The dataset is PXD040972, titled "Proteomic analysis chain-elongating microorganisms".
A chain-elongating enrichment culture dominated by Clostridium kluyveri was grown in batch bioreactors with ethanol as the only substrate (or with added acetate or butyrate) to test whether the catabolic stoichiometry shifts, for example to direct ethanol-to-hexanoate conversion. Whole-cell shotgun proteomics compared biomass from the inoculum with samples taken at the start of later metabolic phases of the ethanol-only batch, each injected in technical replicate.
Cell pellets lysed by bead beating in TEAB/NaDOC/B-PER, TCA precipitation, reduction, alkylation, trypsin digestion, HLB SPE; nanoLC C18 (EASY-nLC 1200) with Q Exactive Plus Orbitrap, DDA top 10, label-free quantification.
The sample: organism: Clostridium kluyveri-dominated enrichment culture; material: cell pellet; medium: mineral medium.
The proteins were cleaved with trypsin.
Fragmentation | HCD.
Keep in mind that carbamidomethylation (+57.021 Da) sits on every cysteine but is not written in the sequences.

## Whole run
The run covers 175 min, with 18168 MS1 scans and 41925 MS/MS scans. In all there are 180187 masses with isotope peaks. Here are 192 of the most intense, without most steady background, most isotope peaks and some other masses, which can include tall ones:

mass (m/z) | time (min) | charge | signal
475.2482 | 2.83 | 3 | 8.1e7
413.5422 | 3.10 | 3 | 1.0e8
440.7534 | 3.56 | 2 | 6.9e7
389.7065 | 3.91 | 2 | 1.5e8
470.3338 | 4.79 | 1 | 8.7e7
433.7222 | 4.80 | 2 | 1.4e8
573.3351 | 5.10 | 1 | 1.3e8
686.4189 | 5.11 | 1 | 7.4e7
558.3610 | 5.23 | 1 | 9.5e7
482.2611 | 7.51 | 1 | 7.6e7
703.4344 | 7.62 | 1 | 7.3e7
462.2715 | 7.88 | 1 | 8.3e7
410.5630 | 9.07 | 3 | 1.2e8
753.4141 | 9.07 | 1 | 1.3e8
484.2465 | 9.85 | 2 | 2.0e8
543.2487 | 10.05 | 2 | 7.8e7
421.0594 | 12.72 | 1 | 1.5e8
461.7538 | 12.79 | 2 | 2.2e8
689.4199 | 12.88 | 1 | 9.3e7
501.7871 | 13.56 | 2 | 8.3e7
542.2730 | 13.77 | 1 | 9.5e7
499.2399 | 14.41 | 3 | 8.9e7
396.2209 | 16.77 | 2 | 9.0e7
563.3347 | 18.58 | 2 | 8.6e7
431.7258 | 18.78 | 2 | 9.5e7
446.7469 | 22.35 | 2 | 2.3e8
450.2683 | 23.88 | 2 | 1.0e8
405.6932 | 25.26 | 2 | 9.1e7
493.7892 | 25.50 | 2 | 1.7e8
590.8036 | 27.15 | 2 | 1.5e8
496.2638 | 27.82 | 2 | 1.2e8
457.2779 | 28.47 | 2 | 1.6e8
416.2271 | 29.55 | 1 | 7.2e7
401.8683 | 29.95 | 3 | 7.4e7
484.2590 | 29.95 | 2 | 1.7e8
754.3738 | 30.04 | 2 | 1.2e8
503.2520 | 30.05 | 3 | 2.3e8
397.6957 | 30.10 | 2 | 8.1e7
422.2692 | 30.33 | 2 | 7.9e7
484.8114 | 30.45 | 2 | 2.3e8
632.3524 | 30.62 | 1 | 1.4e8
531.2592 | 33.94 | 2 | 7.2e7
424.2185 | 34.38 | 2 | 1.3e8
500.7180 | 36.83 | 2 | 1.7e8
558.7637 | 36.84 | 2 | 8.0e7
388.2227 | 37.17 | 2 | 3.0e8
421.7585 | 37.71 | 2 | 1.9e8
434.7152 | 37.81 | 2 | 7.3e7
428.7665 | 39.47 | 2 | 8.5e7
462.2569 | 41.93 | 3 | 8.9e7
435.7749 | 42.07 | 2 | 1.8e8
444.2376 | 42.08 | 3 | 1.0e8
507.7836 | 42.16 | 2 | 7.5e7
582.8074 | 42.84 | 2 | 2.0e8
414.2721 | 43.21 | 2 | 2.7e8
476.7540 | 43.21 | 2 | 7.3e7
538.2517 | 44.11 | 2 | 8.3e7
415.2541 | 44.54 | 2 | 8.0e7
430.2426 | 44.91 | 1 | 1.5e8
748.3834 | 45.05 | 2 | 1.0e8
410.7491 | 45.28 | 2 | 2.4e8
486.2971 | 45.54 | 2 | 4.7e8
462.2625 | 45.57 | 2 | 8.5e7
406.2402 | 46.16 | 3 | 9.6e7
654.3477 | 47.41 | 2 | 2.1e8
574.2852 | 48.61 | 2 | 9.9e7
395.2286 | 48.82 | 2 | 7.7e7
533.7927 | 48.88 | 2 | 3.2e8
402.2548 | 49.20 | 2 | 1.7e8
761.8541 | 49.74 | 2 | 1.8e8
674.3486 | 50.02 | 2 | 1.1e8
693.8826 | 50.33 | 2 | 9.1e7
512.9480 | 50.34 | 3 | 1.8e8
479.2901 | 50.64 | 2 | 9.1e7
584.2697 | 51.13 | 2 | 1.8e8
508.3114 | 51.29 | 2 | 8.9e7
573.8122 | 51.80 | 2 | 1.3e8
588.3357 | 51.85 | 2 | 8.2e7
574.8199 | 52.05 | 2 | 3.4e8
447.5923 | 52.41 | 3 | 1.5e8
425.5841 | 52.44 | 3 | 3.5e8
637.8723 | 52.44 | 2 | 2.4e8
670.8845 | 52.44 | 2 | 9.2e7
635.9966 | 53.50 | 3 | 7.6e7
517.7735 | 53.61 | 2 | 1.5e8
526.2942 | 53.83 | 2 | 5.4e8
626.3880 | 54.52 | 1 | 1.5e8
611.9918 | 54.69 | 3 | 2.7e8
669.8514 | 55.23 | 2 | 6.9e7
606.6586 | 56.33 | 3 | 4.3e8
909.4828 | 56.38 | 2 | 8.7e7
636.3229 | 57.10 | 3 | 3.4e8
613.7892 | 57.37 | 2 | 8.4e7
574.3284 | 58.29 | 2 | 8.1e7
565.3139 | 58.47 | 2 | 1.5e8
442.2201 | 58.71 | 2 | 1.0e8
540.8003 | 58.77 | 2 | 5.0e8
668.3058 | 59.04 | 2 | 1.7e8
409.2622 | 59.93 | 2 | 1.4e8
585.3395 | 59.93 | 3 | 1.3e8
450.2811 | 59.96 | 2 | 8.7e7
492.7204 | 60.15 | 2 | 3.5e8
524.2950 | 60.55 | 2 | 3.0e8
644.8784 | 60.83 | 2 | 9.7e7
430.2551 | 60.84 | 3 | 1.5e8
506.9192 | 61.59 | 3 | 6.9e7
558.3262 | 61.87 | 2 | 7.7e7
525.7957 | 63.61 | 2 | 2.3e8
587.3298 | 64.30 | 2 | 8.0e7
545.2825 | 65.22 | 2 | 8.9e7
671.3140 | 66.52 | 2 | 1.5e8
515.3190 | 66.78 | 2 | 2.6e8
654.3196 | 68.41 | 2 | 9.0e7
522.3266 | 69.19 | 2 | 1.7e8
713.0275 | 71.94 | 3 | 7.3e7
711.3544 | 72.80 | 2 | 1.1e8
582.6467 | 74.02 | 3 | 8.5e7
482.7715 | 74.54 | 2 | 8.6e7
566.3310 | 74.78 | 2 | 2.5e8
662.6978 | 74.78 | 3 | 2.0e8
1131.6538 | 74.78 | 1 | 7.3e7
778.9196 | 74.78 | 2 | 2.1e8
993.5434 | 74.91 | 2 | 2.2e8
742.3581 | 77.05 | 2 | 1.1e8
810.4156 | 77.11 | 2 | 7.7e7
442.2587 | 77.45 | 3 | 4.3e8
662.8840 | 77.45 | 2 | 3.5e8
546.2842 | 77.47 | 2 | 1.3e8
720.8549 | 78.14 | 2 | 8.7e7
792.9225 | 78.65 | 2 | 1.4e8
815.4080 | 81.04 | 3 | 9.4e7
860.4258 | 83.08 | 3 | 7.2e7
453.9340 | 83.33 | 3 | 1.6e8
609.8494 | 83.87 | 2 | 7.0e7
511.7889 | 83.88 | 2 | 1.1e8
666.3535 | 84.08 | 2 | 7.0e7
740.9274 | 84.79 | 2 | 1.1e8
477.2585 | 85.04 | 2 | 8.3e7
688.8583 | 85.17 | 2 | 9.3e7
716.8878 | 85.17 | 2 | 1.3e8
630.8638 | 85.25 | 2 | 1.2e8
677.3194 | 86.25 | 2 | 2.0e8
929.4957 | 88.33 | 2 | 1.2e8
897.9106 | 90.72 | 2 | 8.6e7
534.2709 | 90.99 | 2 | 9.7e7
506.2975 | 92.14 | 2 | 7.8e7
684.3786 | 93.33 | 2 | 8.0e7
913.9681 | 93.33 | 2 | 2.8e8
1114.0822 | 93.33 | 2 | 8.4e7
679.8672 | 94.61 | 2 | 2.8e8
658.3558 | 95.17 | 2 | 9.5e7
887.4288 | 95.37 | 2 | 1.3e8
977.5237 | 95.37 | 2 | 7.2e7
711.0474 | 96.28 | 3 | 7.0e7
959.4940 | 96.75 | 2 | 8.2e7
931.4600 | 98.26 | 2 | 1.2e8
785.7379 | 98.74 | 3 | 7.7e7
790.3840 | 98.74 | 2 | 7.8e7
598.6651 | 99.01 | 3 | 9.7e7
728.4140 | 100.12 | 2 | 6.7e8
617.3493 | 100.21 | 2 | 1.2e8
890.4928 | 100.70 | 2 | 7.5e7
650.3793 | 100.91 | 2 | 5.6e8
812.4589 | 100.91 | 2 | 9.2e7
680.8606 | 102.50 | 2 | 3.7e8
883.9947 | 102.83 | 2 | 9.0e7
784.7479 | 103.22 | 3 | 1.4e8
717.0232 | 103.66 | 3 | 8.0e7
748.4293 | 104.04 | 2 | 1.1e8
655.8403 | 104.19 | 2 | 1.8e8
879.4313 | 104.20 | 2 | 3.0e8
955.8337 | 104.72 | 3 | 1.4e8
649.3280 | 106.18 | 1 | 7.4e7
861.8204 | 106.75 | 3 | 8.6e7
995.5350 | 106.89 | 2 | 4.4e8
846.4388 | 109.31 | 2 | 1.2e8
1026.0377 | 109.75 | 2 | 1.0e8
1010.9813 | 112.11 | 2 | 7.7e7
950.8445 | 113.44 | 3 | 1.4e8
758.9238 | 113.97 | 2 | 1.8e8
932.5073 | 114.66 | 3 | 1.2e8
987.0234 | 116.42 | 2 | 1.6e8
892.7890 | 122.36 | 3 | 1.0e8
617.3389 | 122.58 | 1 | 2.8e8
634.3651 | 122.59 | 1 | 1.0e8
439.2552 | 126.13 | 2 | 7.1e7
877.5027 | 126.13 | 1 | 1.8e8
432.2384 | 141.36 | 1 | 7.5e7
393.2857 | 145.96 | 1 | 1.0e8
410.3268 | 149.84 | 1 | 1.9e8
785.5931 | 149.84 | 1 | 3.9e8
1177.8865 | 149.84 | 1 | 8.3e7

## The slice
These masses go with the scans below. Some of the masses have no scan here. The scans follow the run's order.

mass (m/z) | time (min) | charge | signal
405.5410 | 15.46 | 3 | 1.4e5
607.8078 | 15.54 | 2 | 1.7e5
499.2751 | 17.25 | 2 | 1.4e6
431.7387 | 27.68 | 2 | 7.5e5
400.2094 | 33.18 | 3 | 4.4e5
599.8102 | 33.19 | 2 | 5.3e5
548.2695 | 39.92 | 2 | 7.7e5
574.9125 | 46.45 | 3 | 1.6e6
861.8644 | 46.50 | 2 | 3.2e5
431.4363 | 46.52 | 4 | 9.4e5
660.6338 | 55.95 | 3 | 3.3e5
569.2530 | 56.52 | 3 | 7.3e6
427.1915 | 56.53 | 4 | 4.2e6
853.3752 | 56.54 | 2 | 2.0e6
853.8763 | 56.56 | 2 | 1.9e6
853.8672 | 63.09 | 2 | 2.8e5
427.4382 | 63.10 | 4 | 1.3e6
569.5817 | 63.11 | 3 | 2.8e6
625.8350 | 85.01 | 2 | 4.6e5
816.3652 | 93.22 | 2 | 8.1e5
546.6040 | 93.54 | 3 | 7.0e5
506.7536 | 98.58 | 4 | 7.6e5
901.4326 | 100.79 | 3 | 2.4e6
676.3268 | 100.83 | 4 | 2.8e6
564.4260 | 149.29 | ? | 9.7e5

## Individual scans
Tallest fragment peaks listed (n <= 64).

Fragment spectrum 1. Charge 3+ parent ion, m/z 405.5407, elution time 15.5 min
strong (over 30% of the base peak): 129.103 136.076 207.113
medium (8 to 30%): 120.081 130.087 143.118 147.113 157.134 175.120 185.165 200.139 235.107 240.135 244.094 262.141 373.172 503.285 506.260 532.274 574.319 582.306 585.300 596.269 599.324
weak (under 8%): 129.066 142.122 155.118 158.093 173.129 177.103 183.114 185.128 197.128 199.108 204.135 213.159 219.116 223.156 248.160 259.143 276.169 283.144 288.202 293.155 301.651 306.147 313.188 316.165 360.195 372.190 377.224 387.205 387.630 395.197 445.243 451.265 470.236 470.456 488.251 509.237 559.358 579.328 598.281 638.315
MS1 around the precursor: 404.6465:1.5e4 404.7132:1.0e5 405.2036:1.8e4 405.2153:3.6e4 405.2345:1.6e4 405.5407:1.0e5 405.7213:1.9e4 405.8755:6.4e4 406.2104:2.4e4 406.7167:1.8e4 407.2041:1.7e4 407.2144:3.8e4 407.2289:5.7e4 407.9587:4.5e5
Leading candidate: KFTEISNM[Oxidation]TK
Est. probability: 0.99
Runners-up: none
Peak assignments: 120.081 [Imm-F], 129.103 [y1-H2O], 130.087 [y1-NH3], 147.113 [y1], 248.160 [y2], 259.143 [b2-NH3], 276.169 [b2], 360.195 [b3-NH3], 377.224 [b3], 395.197 [y3], 488.251 [b4-H2O], 506.260 [b4], 509.237 [y4], 532.274 [y5-CH4SO], 596.269 [y5]

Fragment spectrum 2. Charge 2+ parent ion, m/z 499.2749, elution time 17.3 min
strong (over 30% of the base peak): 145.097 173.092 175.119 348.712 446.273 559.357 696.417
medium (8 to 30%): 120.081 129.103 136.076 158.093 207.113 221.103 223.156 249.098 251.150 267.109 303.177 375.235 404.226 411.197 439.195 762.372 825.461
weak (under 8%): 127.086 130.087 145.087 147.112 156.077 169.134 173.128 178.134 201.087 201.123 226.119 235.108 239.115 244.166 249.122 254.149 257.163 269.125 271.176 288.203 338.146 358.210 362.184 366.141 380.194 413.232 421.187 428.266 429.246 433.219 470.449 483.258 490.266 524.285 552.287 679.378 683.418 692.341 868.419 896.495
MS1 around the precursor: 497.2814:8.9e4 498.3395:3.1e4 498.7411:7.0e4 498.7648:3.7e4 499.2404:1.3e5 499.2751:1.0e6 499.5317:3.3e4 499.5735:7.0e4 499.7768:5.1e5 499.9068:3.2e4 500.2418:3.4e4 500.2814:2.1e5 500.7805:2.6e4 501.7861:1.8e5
Leading candidate: TAEHIASLR
Est. probability: 0.99
Runners-up: none
Peak assignments: 145.097 [a2], 158.093 [y1-NH3], 173.092 [b2], 173.128 [int SL-CO], 175.119 [y1], 201.087 [int AE], 201.123 [int SL], 223.156 [int HI-CO], 239.115 [int EH-CO], 249.098 [int EH-H2O], 251.150 [int HI], 267.109 [int EH], 271.176 [y2-NH3], 288.203 [y2], 338.146 [int AEH], 348.712 [y6++], 358.210 [y3-NH3], 362.184 [int EHI-H2O], 375.235 [y3], 380.194 [int EHI], 404.226 [y7-H2O++], 411.197 [a4], 413.232 [y7++], 421.187 [b4-H2O], 428.266 [y4-H2O], 429.246 [y4-NH3], 439.195 [b4], 446.273 [y4], 490.266 [prec-H2O++], 559.357 [y5], 692.341 [b7-H2O], 696.417 [y6], 825.461 [y7], 896.495 [y8]

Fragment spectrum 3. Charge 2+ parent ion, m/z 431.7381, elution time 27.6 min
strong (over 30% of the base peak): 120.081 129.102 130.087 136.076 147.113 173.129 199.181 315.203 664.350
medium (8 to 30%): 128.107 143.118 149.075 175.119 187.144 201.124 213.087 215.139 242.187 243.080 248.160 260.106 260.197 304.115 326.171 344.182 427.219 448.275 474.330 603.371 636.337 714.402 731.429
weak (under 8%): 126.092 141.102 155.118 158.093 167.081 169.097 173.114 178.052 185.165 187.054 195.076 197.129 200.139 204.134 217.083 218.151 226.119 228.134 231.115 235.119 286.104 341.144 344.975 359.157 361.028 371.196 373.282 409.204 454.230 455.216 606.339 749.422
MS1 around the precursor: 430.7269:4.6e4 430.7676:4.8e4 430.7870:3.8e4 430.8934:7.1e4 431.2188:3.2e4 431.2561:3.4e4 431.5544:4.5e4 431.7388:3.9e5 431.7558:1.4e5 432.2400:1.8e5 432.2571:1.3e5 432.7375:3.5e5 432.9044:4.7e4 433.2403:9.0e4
Leading candidate: MQELITK
Est. probability: 0.85
Runners-up: none
Peak assignments: 129.102 [y1-H2O], 130.087 [y1-NH3], 147.113 [y1], 243.080 [b2-NH3], 248.160 [y2], 260.106 [b2], 474.330 [y4], 603.371 [y5], 714.402 [y6-NH3], 731.429 [y6]

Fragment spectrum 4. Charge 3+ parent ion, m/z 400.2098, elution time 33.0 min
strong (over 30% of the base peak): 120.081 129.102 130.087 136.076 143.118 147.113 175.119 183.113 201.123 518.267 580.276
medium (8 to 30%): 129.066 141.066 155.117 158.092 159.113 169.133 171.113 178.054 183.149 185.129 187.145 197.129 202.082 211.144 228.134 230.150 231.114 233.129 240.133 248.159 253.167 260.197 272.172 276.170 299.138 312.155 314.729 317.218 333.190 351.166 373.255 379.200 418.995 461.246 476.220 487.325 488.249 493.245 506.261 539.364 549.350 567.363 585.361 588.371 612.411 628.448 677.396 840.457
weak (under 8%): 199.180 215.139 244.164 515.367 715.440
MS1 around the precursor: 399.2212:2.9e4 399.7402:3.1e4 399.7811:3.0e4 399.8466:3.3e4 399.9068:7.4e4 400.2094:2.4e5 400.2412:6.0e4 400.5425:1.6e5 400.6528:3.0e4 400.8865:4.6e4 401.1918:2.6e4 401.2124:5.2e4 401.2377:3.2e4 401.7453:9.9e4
Against scan 1, the neutral mass is about 15.99 Da lighter. Recurring here: scan 1's b2, b4, y1 and y2. Moved by the same mass: that scan's y3 to 379.200, y4 to 493.245, y5 to 580.276.
Leading candidate: KFTEISNMTK
Est. probability: 0.99
Runners-up: none
Peak assignments: 120.081 [Imm-F], 129.102 [y1-H2O], 130.087 [y1-NH3], 147.113 [y1], 230.150 [y2-H2O], 248.159 [y2], 276.170 [b2], 379.200 [y3], 476.220 [y4-NH3], 488.249 [b4-H2O], 493.245 [y4], 506.261 [b4], 580.276 [y5]

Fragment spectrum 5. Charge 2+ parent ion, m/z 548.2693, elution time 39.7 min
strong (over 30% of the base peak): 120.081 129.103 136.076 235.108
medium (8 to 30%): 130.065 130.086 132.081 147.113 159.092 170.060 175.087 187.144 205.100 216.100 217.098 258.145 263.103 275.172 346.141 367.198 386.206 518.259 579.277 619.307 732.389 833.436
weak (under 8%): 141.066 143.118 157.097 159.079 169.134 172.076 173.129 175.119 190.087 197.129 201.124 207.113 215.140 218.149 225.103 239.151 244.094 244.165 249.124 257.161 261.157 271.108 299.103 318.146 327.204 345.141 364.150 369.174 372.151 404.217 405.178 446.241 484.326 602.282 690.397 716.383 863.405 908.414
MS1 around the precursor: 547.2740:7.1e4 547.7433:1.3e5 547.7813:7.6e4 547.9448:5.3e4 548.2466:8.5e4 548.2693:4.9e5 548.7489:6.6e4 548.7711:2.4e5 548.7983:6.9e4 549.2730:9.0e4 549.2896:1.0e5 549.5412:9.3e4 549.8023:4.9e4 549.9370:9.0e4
Leading candidate: DFTLTNEQK
Est. probability: 0.99
Runners-up: none
Peak assignments: 120.081 [Imm-F], 129.103 [y1-H2O], 130.086 [y1-NH3], 147.113 [y1], 187.144 [int TL-CO], 197.129 [int TL-H2O], 215.140 [int TL], 216.100 [int TN], 235.108 [a2], 244.094 [int NE], 249.124 [int FT], 257.161 [y2-H2O], 258.145 [y2-NH3], 263.103 [b2], 275.172 [y2], 345.141 [int TNE], 346.141 [b3-H2O], 364.150 [b3], 372.151 [int NEQ], 386.206 [y3-H2O], 404.217 [y3], 518.259 [y4], 602.282 [y5-NH3], 619.307 [y5], 732.389 [y6], 833.436 [y7]

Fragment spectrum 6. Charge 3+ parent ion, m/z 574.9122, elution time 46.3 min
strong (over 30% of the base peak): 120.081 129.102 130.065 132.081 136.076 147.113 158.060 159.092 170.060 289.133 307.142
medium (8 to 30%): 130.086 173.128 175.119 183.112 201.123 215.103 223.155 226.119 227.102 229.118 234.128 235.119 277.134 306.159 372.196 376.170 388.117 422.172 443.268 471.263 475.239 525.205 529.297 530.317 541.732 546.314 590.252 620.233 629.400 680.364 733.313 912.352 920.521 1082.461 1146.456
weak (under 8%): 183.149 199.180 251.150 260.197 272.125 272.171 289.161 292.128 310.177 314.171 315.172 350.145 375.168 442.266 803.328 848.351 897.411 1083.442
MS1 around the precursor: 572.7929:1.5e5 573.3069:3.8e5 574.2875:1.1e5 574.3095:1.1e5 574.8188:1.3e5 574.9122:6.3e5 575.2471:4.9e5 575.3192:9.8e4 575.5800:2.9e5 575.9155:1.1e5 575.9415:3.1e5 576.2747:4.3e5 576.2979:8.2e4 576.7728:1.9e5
Leading candidate: WFDKPHN[Deamidated]LM[Oxidation]DDCK
Est. probability: 0.95
Runners-up: none
Peak assignments: 120.081 [Imm-F], 129.102 [y1-H2O], 130.086 [y1-NH3], 147.113 [y1], 159.092 [Imm-W], 289.133 [y2-H2O], 306.159 [a2], 307.142 [y2], 350.145 [int PHN[Deamidated]], 422.172 [y3], 525.205 [y8++], 620.233 [y5-CH4SO], 733.313 [y6-CH4SO], 848.351 [y7-CH4SO], 912.352 [y7], 1082.461 [y9-CH4SO], 1146.456 [y9]

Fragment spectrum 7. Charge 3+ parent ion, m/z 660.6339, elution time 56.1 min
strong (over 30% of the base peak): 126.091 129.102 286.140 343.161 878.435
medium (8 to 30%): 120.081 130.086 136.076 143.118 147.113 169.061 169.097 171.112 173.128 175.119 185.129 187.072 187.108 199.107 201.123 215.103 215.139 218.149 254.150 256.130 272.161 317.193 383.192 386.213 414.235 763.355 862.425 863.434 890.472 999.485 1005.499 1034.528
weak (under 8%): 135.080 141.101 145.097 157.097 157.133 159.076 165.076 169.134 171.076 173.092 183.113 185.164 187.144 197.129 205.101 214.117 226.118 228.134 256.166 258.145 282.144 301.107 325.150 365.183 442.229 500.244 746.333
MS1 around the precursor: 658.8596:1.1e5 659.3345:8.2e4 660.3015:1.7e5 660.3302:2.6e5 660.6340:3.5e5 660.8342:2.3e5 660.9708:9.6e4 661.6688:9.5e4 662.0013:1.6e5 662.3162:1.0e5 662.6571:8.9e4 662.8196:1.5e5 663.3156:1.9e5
Leading candidate: EGITSTMEMHVTDNNTAK isolated at M+1
Est. probability: 0.90
Runners-up: none
Peak assignments: 129.102 [y1-H2O], 130.086 [y1-NH3], 147.113 [y1], 159.076 [a2], 169.061 [b2-H2O], 187.072 [b2], 201.123 [y2-NH3], 218.149 [y2], 272.161 [a3], 282.144 [b3-H2O], 383.192 [b4-H2O], 500.244 [y9++], 746.333 [y13++], 763.355 [y7], 862.425 [y8], 863.434 [y8 isotope], 999.485 [y9]

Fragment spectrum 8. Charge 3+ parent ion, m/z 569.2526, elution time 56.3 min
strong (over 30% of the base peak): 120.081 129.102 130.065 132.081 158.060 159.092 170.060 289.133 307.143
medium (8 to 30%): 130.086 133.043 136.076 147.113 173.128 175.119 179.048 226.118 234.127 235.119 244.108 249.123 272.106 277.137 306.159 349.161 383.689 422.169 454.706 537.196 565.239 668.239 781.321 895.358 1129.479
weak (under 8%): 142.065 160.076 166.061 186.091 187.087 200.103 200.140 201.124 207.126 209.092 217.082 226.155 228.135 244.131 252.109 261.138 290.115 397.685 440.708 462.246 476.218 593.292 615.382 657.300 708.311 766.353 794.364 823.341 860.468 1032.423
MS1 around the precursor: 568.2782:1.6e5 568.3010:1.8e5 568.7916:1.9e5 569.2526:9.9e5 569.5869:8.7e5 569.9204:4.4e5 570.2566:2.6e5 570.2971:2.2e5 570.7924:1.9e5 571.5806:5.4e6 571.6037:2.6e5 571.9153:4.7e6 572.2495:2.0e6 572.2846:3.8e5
Compared with scan 6, the neutral mass is about 16.98 Da lighter. Shared peaks include that scan's y1, y2 and y3. Shifted by that mass: scan 6's y7 to 895.358, y9 to 1129.479.
Leading candidate: WFDKPHNLMDDCK
Est. probability: 0.99
Runners-up: none
Peak assignments: 120.081 [Imm-F], 129.102 [y1-H2O], 130.086 [y1-NH3], 133.043 [Imm-C(cam)], 147.113 [y1], 159.092 [Imm-W], 200.140 [int NL-CO], 226.155 [int KP], 228.135 [int NL], 235.119 [int PH], 244.131 [int DK], 252.109 [int HN], 289.133 [y2-H2O], 290.115 [y2-NH3], 306.159 [a2], 307.143 [y2], 349.161 [int PHN], 397.685 [b6-NH3++], 422.169 [y3], 454.706 [b7-NH3++], 462.246 [int PHNL], 537.196 [y4], 565.239 [y9++], 657.300 [b5-NH3], 668.239 [y5], 708.311 [int PHNLMD], 781.321 [y6], 794.364 [b6-NH3], 895.358 [y7], 1032.423 [y8], 1129.479 [y9]

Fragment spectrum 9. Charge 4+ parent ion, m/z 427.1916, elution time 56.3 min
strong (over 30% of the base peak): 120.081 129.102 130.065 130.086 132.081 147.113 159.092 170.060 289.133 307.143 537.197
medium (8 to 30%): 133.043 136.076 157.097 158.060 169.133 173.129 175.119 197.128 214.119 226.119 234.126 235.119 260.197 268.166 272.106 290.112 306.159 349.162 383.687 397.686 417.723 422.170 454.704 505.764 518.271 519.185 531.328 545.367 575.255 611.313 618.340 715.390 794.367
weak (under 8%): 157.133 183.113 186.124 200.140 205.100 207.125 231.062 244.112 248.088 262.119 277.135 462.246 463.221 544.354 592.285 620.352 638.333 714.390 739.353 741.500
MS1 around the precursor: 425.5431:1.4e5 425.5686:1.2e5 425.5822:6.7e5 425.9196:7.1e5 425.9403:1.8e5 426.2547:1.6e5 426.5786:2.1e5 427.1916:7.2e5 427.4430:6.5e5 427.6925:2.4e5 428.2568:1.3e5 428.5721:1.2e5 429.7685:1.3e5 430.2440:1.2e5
Same neutral mass as scan 8, at another charge and at about the same time. The peaks in common include scan 8's y1, y2, y3 and y4.
Leading candidate: WFDKPHNLMDDCK
Est. probability: 0.90
Runners-up: none
Peak assignments: 120.081 [Imm-F], 129.102 [y1-H2O], 130.086 [y1-NH3], 133.043 [Imm-C(cam)], 147.113 [y1], 159.092 [Imm-W], 207.125 [int PH-CO], 231.062 [int DD], 235.119 [int PH], 289.133 [y2-H2O], 306.159 [a2], 307.143 [y2], 349.162 [int PHN], 397.686 [b6-NH3++], 422.170 [y3], 454.704 [b7-NH3++], 462.246 [int PHNL], 463.221 [b7++], 519.185 [y4-H2O], 537.197 [y4], 794.367 [b6-NH3]

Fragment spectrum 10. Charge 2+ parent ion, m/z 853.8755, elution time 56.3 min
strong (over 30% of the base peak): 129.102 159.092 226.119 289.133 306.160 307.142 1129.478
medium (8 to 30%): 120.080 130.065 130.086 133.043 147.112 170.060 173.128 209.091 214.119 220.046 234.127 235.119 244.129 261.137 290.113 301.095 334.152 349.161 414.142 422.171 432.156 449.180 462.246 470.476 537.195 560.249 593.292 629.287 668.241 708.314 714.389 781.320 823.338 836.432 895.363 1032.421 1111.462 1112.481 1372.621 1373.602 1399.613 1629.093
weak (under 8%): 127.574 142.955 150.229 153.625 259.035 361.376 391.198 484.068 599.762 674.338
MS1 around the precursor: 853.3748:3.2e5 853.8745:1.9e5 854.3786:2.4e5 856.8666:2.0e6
Leading candidate: WFDKPHNLMDDCK isolated at M+1
Est. probability: 0.99
Runners-up: none
Peak assignments: 120.080 [Imm-F], 129.102 [y1-H2O], 130.086 [y1-NH3], 133.043 [Imm-C(cam)], 147.112 [y1], 159.092 [Imm-W], 235.119 [int PH], 244.129 [int DK], 289.133 [y2-H2O], 290.113 [y2-NH3], 306.160 [a2], 307.142 [y2], 334.152 [b2], 349.161 [int PHN], 391.198 [int FDK], 422.171 [y3], 449.180 [b3], 462.246 [int PHNL], 537.195 [y4], 560.249 [b4-NH3], 629.287 [y10++], 668.241 [y5], 674.338 [b5], 708.314 [int PHNLMD], 781.320 [y6], 895.363 [y7], 1032.421 [y8], 1111.462 [y9-H2O], 1129.478 [y9], 1399.613 [b11]

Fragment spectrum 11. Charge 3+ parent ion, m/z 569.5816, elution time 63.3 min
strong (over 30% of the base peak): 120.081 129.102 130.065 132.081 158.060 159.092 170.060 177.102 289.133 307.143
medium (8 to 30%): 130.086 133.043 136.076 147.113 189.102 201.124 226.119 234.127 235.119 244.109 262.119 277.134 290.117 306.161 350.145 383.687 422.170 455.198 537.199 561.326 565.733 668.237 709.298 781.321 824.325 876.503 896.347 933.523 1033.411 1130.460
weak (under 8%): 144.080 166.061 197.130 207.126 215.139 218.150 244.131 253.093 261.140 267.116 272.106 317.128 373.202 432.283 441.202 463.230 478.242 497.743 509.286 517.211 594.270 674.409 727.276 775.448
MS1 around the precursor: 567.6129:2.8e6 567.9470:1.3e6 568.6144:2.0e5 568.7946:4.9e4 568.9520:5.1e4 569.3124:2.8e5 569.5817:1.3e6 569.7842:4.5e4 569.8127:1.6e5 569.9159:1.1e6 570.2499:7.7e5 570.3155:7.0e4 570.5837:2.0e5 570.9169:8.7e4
Relative to scan 9, this peptide measures about 0.99 Da heavier. Recurring here: that scan's y1, y2, y3 and y4.
Leading candidate: WFDKPHN[Deamidated]LMDDCK
Est. probability: 0.99
Runners-up: none
Peak assignments: 120.081 [Imm-F], 129.102 [y1-H2O], 130.086 [y1-NH3], 133.043 [Imm-C(cam)], 147.113 [y1], 159.092 [Imm-W], 289.133 [y2-H2O], 290.117 [y2-NH3], 306.161 [a2], 307.143 [y2], 350.145 [int PHN[Deamidated]], 422.170 [y3], 455.198 [b7-NH3++], 463.230 [int PHN[Deamidated]L], 478.242 [int DKPH], 517.211 [y8++], 537.199 [y4], 565.733 [y9++], 594.270 [int PHN[Deamidated]LM], 668.237 [y5], 709.298 [int PHN[Deamidated]LMD], 781.321 [y6], 896.347 [y7], 1033.411 [y8], 1130.460 [y9]

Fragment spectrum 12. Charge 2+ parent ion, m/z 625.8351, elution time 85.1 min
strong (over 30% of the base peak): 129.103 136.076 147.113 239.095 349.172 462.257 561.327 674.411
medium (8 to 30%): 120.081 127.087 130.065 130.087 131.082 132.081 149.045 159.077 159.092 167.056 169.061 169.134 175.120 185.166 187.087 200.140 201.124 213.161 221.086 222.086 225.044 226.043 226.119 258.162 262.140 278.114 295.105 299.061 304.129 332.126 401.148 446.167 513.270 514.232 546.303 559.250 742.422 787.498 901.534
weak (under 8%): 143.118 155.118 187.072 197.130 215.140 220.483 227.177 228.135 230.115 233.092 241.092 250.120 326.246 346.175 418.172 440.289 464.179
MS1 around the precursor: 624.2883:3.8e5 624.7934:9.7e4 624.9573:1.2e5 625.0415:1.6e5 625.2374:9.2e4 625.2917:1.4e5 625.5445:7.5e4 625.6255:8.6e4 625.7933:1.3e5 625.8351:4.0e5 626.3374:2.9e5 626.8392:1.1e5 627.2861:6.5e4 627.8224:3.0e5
Leading candidate: EGYNILVLSDK
Est. probability: 0.99
Runners-up: none
Peak assignments: 129.103 [y1-H2O], 130.087 [y1-NH3], 136.076 [Imm-Y], 147.113 [y1], 159.077 [a2], 169.061 [b2-H2O], 185.166 [int LV-CO], 187.072 [b2], 200.140 [int NI-CO], 201.124 [int LS], 213.161 [int LV], 227.177 [int IL], 228.135 [int NI], 250.120 [int YN-CO], 262.140 [y2], 278.114 [int YN], 326.246 [int ILV], 332.126 [b3-H2O], 349.172 [y3], 440.289 [int NILV], 446.167 [b4-H2O], 462.257 [y4], 464.179 [b4], 559.250 [b5-H2O], 561.327 [y5], 674.411 [y6], 787.498 [y7], 901.534 [y8]

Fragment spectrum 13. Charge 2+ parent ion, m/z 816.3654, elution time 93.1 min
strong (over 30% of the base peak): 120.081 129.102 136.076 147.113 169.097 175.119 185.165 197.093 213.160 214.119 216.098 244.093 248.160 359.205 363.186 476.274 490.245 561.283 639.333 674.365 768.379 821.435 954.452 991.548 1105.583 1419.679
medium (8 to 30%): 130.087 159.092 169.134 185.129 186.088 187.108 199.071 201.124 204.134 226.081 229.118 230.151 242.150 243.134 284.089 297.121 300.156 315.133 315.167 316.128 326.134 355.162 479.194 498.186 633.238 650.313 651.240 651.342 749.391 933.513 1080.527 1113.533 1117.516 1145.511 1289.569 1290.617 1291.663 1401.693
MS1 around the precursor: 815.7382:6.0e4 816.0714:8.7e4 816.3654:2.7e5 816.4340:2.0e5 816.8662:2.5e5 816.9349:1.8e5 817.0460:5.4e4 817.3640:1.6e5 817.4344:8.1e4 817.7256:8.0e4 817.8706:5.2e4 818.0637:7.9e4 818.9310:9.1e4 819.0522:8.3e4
Leading candidate: VNEGDYWEYIDTK
Est. probability: 0.99
Runners-up: none
Peak assignments: 129.102 [y1-H2O], 130.087 [y1-NH3], 136.076 [Imm-Y], 147.113 [y1], 159.092 [Imm-W], 197.093 [b2-NH3], 214.119 [b2], 230.151 [y2-H2O], 248.160 [y2], 315.167 [a3], 326.134 [b3-NH3], 363.186 [y3], 476.274 [y4], 479.194 [int YWE], 498.186 [b5-NH3], 639.333 [y5], 768.379 [y6], 954.452 [y7], 1117.516 [y8], 1289.569 [y10]
Probably co-isolated: VIEGQNGLFIAMPSR (2+), giving 175.119 [y1], 213.160 [b2], 359.205 [y3], 490.245 [y4], 561.283 [y5], 674.365 [y6], 821.435 [y7], 1105.583 [y10]

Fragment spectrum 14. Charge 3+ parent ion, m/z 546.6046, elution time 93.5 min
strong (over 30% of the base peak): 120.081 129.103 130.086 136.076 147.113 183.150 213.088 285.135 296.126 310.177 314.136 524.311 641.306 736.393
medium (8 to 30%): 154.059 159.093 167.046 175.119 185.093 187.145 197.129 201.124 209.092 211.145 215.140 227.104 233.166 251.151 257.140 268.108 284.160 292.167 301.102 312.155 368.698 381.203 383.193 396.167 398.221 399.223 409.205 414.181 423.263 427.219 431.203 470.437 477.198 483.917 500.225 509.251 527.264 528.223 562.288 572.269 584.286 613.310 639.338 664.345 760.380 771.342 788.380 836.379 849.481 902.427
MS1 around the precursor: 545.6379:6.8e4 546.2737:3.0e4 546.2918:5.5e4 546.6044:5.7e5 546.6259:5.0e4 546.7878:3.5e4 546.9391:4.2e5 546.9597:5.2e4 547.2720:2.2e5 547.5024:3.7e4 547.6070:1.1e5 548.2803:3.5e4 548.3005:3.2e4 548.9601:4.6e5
Leading candidate: GGEFHLFNPDTIYK
Est. probability: 0.99
Runners-up: none
Peak assignments: 120.081 [Imm-F], 129.103 [y1-H2O], 130.086 [y1-NH3], 136.076 [Imm-Y], 147.113 [y1], 185.093 [int PD-CO], 187.145 [int TI-CO], 197.129 [int TI-H2O], 213.088 [int PD], 215.140 [int TI], 251.151 [int HL], 257.140 [int FH-CO], 285.135 [int FH], 292.167 [y2-H2O], 296.126 [int PDT-H2O], 310.177 [y2], 312.155 [b6-H2O++], 314.136 [int PDT], 368.698 [y6++], 396.167 [int EFH-H2O], 398.221 [int FHL], 414.181 [int EFH], 423.263 [y3], 427.219 [int PDTI], 500.225 [a5], 524.311 [y4], 527.264 [int EFHL], 528.223 [b5], 613.310 [a6], 639.338 [y5], 641.306 [b6], 736.393 [y6], 760.380 [a7], 788.380 [b7], 902.427 [b8]

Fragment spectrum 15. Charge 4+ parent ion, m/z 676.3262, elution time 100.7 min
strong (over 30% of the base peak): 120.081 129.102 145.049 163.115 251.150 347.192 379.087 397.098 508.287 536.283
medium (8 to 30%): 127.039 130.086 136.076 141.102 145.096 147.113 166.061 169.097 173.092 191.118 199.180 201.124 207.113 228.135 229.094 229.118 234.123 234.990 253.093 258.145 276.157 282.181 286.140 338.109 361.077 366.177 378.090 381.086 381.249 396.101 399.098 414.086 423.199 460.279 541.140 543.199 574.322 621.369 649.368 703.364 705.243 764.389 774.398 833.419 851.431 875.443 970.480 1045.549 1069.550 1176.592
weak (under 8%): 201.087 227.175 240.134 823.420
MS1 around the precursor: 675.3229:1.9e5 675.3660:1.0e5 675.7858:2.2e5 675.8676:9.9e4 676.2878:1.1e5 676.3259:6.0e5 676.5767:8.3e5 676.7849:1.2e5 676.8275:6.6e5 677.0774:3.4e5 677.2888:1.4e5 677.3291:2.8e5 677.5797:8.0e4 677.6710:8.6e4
Leading candidate: LHDGLIDSFNNYHMGITAENIAEK
Est. probability: 0.99
Runners-up: none
Peak assignments: 120.081 [Imm-F], 129.102 [y1-H2O], 130.086 [y1-NH3], 136.076 [Imm-Y], 145.096 [int TA-CO], 147.113 [y1], 173.092 [int TA], 199.180 [int LI-CO], 201.087 [int AE], 201.124 [int ID-CO], 227.175 [int LI], 228.135 [int NI], 229.094 [int NN], 229.118 [int ID], 251.150 [b2], 253.093 [int HD], 258.145 [y2-H2O], 276.157 [y2], 286.140 [int DGL], 347.192 [y3], 366.177 [b3], 423.199 [b4], 460.279 [y4], 508.287 [a5], 536.283 [b5], 574.322 [y5], 621.369 [a6], 649.368 [b6], 703.364 [y6], 764.389 [b7], 774.398 [y7], 833.419 [b8-H2O], 851.431 [b8], 875.443 [y8], 1045.549 [y10], 1176.592 [y11]

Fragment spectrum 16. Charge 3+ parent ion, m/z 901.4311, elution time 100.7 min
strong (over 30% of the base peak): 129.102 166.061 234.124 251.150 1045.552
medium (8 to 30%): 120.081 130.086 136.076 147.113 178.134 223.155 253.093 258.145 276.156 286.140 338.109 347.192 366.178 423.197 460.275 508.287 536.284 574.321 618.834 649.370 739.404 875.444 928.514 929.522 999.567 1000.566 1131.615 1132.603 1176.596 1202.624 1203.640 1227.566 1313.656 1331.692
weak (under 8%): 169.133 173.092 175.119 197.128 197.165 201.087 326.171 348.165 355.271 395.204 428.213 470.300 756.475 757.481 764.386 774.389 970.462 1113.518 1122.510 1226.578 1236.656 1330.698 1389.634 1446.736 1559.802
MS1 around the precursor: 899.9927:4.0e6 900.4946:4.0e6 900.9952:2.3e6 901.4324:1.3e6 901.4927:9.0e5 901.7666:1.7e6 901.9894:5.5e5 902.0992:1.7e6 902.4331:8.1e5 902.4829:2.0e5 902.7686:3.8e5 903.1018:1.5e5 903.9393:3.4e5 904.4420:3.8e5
Same neutral mass as scan 15, in a different charge state and at about the same time. Recurring here: scan 15's y2, y3, y4, y5, y7, y8, y10 and y11.
Leading candidate: LHDGLIDSFNNYHMGITAENIAEK
Est. probability: 0.99
Runners-up: none
Peak assignments: 120.081 [Imm-F], 129.102 [y1-H2O], 130.086 [y1-NH3], 136.076 [Imm-Y], 147.113 [y1], 173.092 [int TA], 201.087 [int AE], 223.155 [a2], 251.150 [b2], 253.093 [int HD], 258.145 [y2-H2O], 276.156 [y2], 286.140 [int DGL], 347.192 [y3], 348.165 [b3-H2O], 366.178 [b3], 395.204 [a4], 423.197 [b4], 428.213 [int AENI], 460.275 [y4], 508.287 [a5], 536.284 [b5], 574.321 [y5], 649.370 [b6], 764.386 [b7], 774.389 [y7], 875.444 [y8], 1045.552 [y10], 1113.518 [b20-NH3++], 1176.596 [y11], 1226.578 [b11], 1313.656 [y12], 1389.634 [b12]

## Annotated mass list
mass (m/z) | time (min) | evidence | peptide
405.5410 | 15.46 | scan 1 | KFTEISNM[Oxidation]TK
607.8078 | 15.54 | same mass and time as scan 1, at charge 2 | KFTEISNM[Oxidation]TK
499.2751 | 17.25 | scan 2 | TAEHIASLR
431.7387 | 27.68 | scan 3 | MQELITK
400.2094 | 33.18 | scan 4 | KFTEISNMTK
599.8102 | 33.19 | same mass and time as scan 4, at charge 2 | KFTEISNMTK
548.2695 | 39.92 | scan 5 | DFTLTNEQK
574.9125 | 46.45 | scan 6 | WFDKPHN[Deamidated]LM[Oxidation]DDCK
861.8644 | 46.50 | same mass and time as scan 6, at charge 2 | WFDKPHN[Deamidated]LM[Oxidation]DDCK
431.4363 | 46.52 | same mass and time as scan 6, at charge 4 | WFDKPHN[Deamidated]LM[Oxidation]DDCK
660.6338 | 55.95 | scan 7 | EGITSTMEMHVTDNNTAK isolated at M+1
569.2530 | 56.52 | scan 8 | WFDKPHNLMDDCK
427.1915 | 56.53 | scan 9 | WFDKPHNLMDDCK
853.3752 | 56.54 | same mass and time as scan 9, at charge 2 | WFDKPHNLMDDCK
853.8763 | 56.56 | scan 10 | WFDKPHNLMDDCK isolated at M+1
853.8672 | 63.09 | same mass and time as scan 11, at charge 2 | WFDKPHN[Deamidated]LMDDCK
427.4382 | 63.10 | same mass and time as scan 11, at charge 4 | WFDKPHN[Deamidated]LMDDCK
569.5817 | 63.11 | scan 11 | WFDKPHN[Deamidated]LMDDCK
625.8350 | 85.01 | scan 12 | EGYNILVLSDK
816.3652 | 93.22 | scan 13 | VNEGDYWEYIDTK
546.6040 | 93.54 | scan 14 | GGEFHLFNPDTIYK
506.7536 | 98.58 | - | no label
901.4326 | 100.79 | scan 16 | LHDGLIDSFNNYHMGITAENIAEK
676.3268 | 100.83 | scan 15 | LHDGLIDSFNNYHMGITAENIAEK
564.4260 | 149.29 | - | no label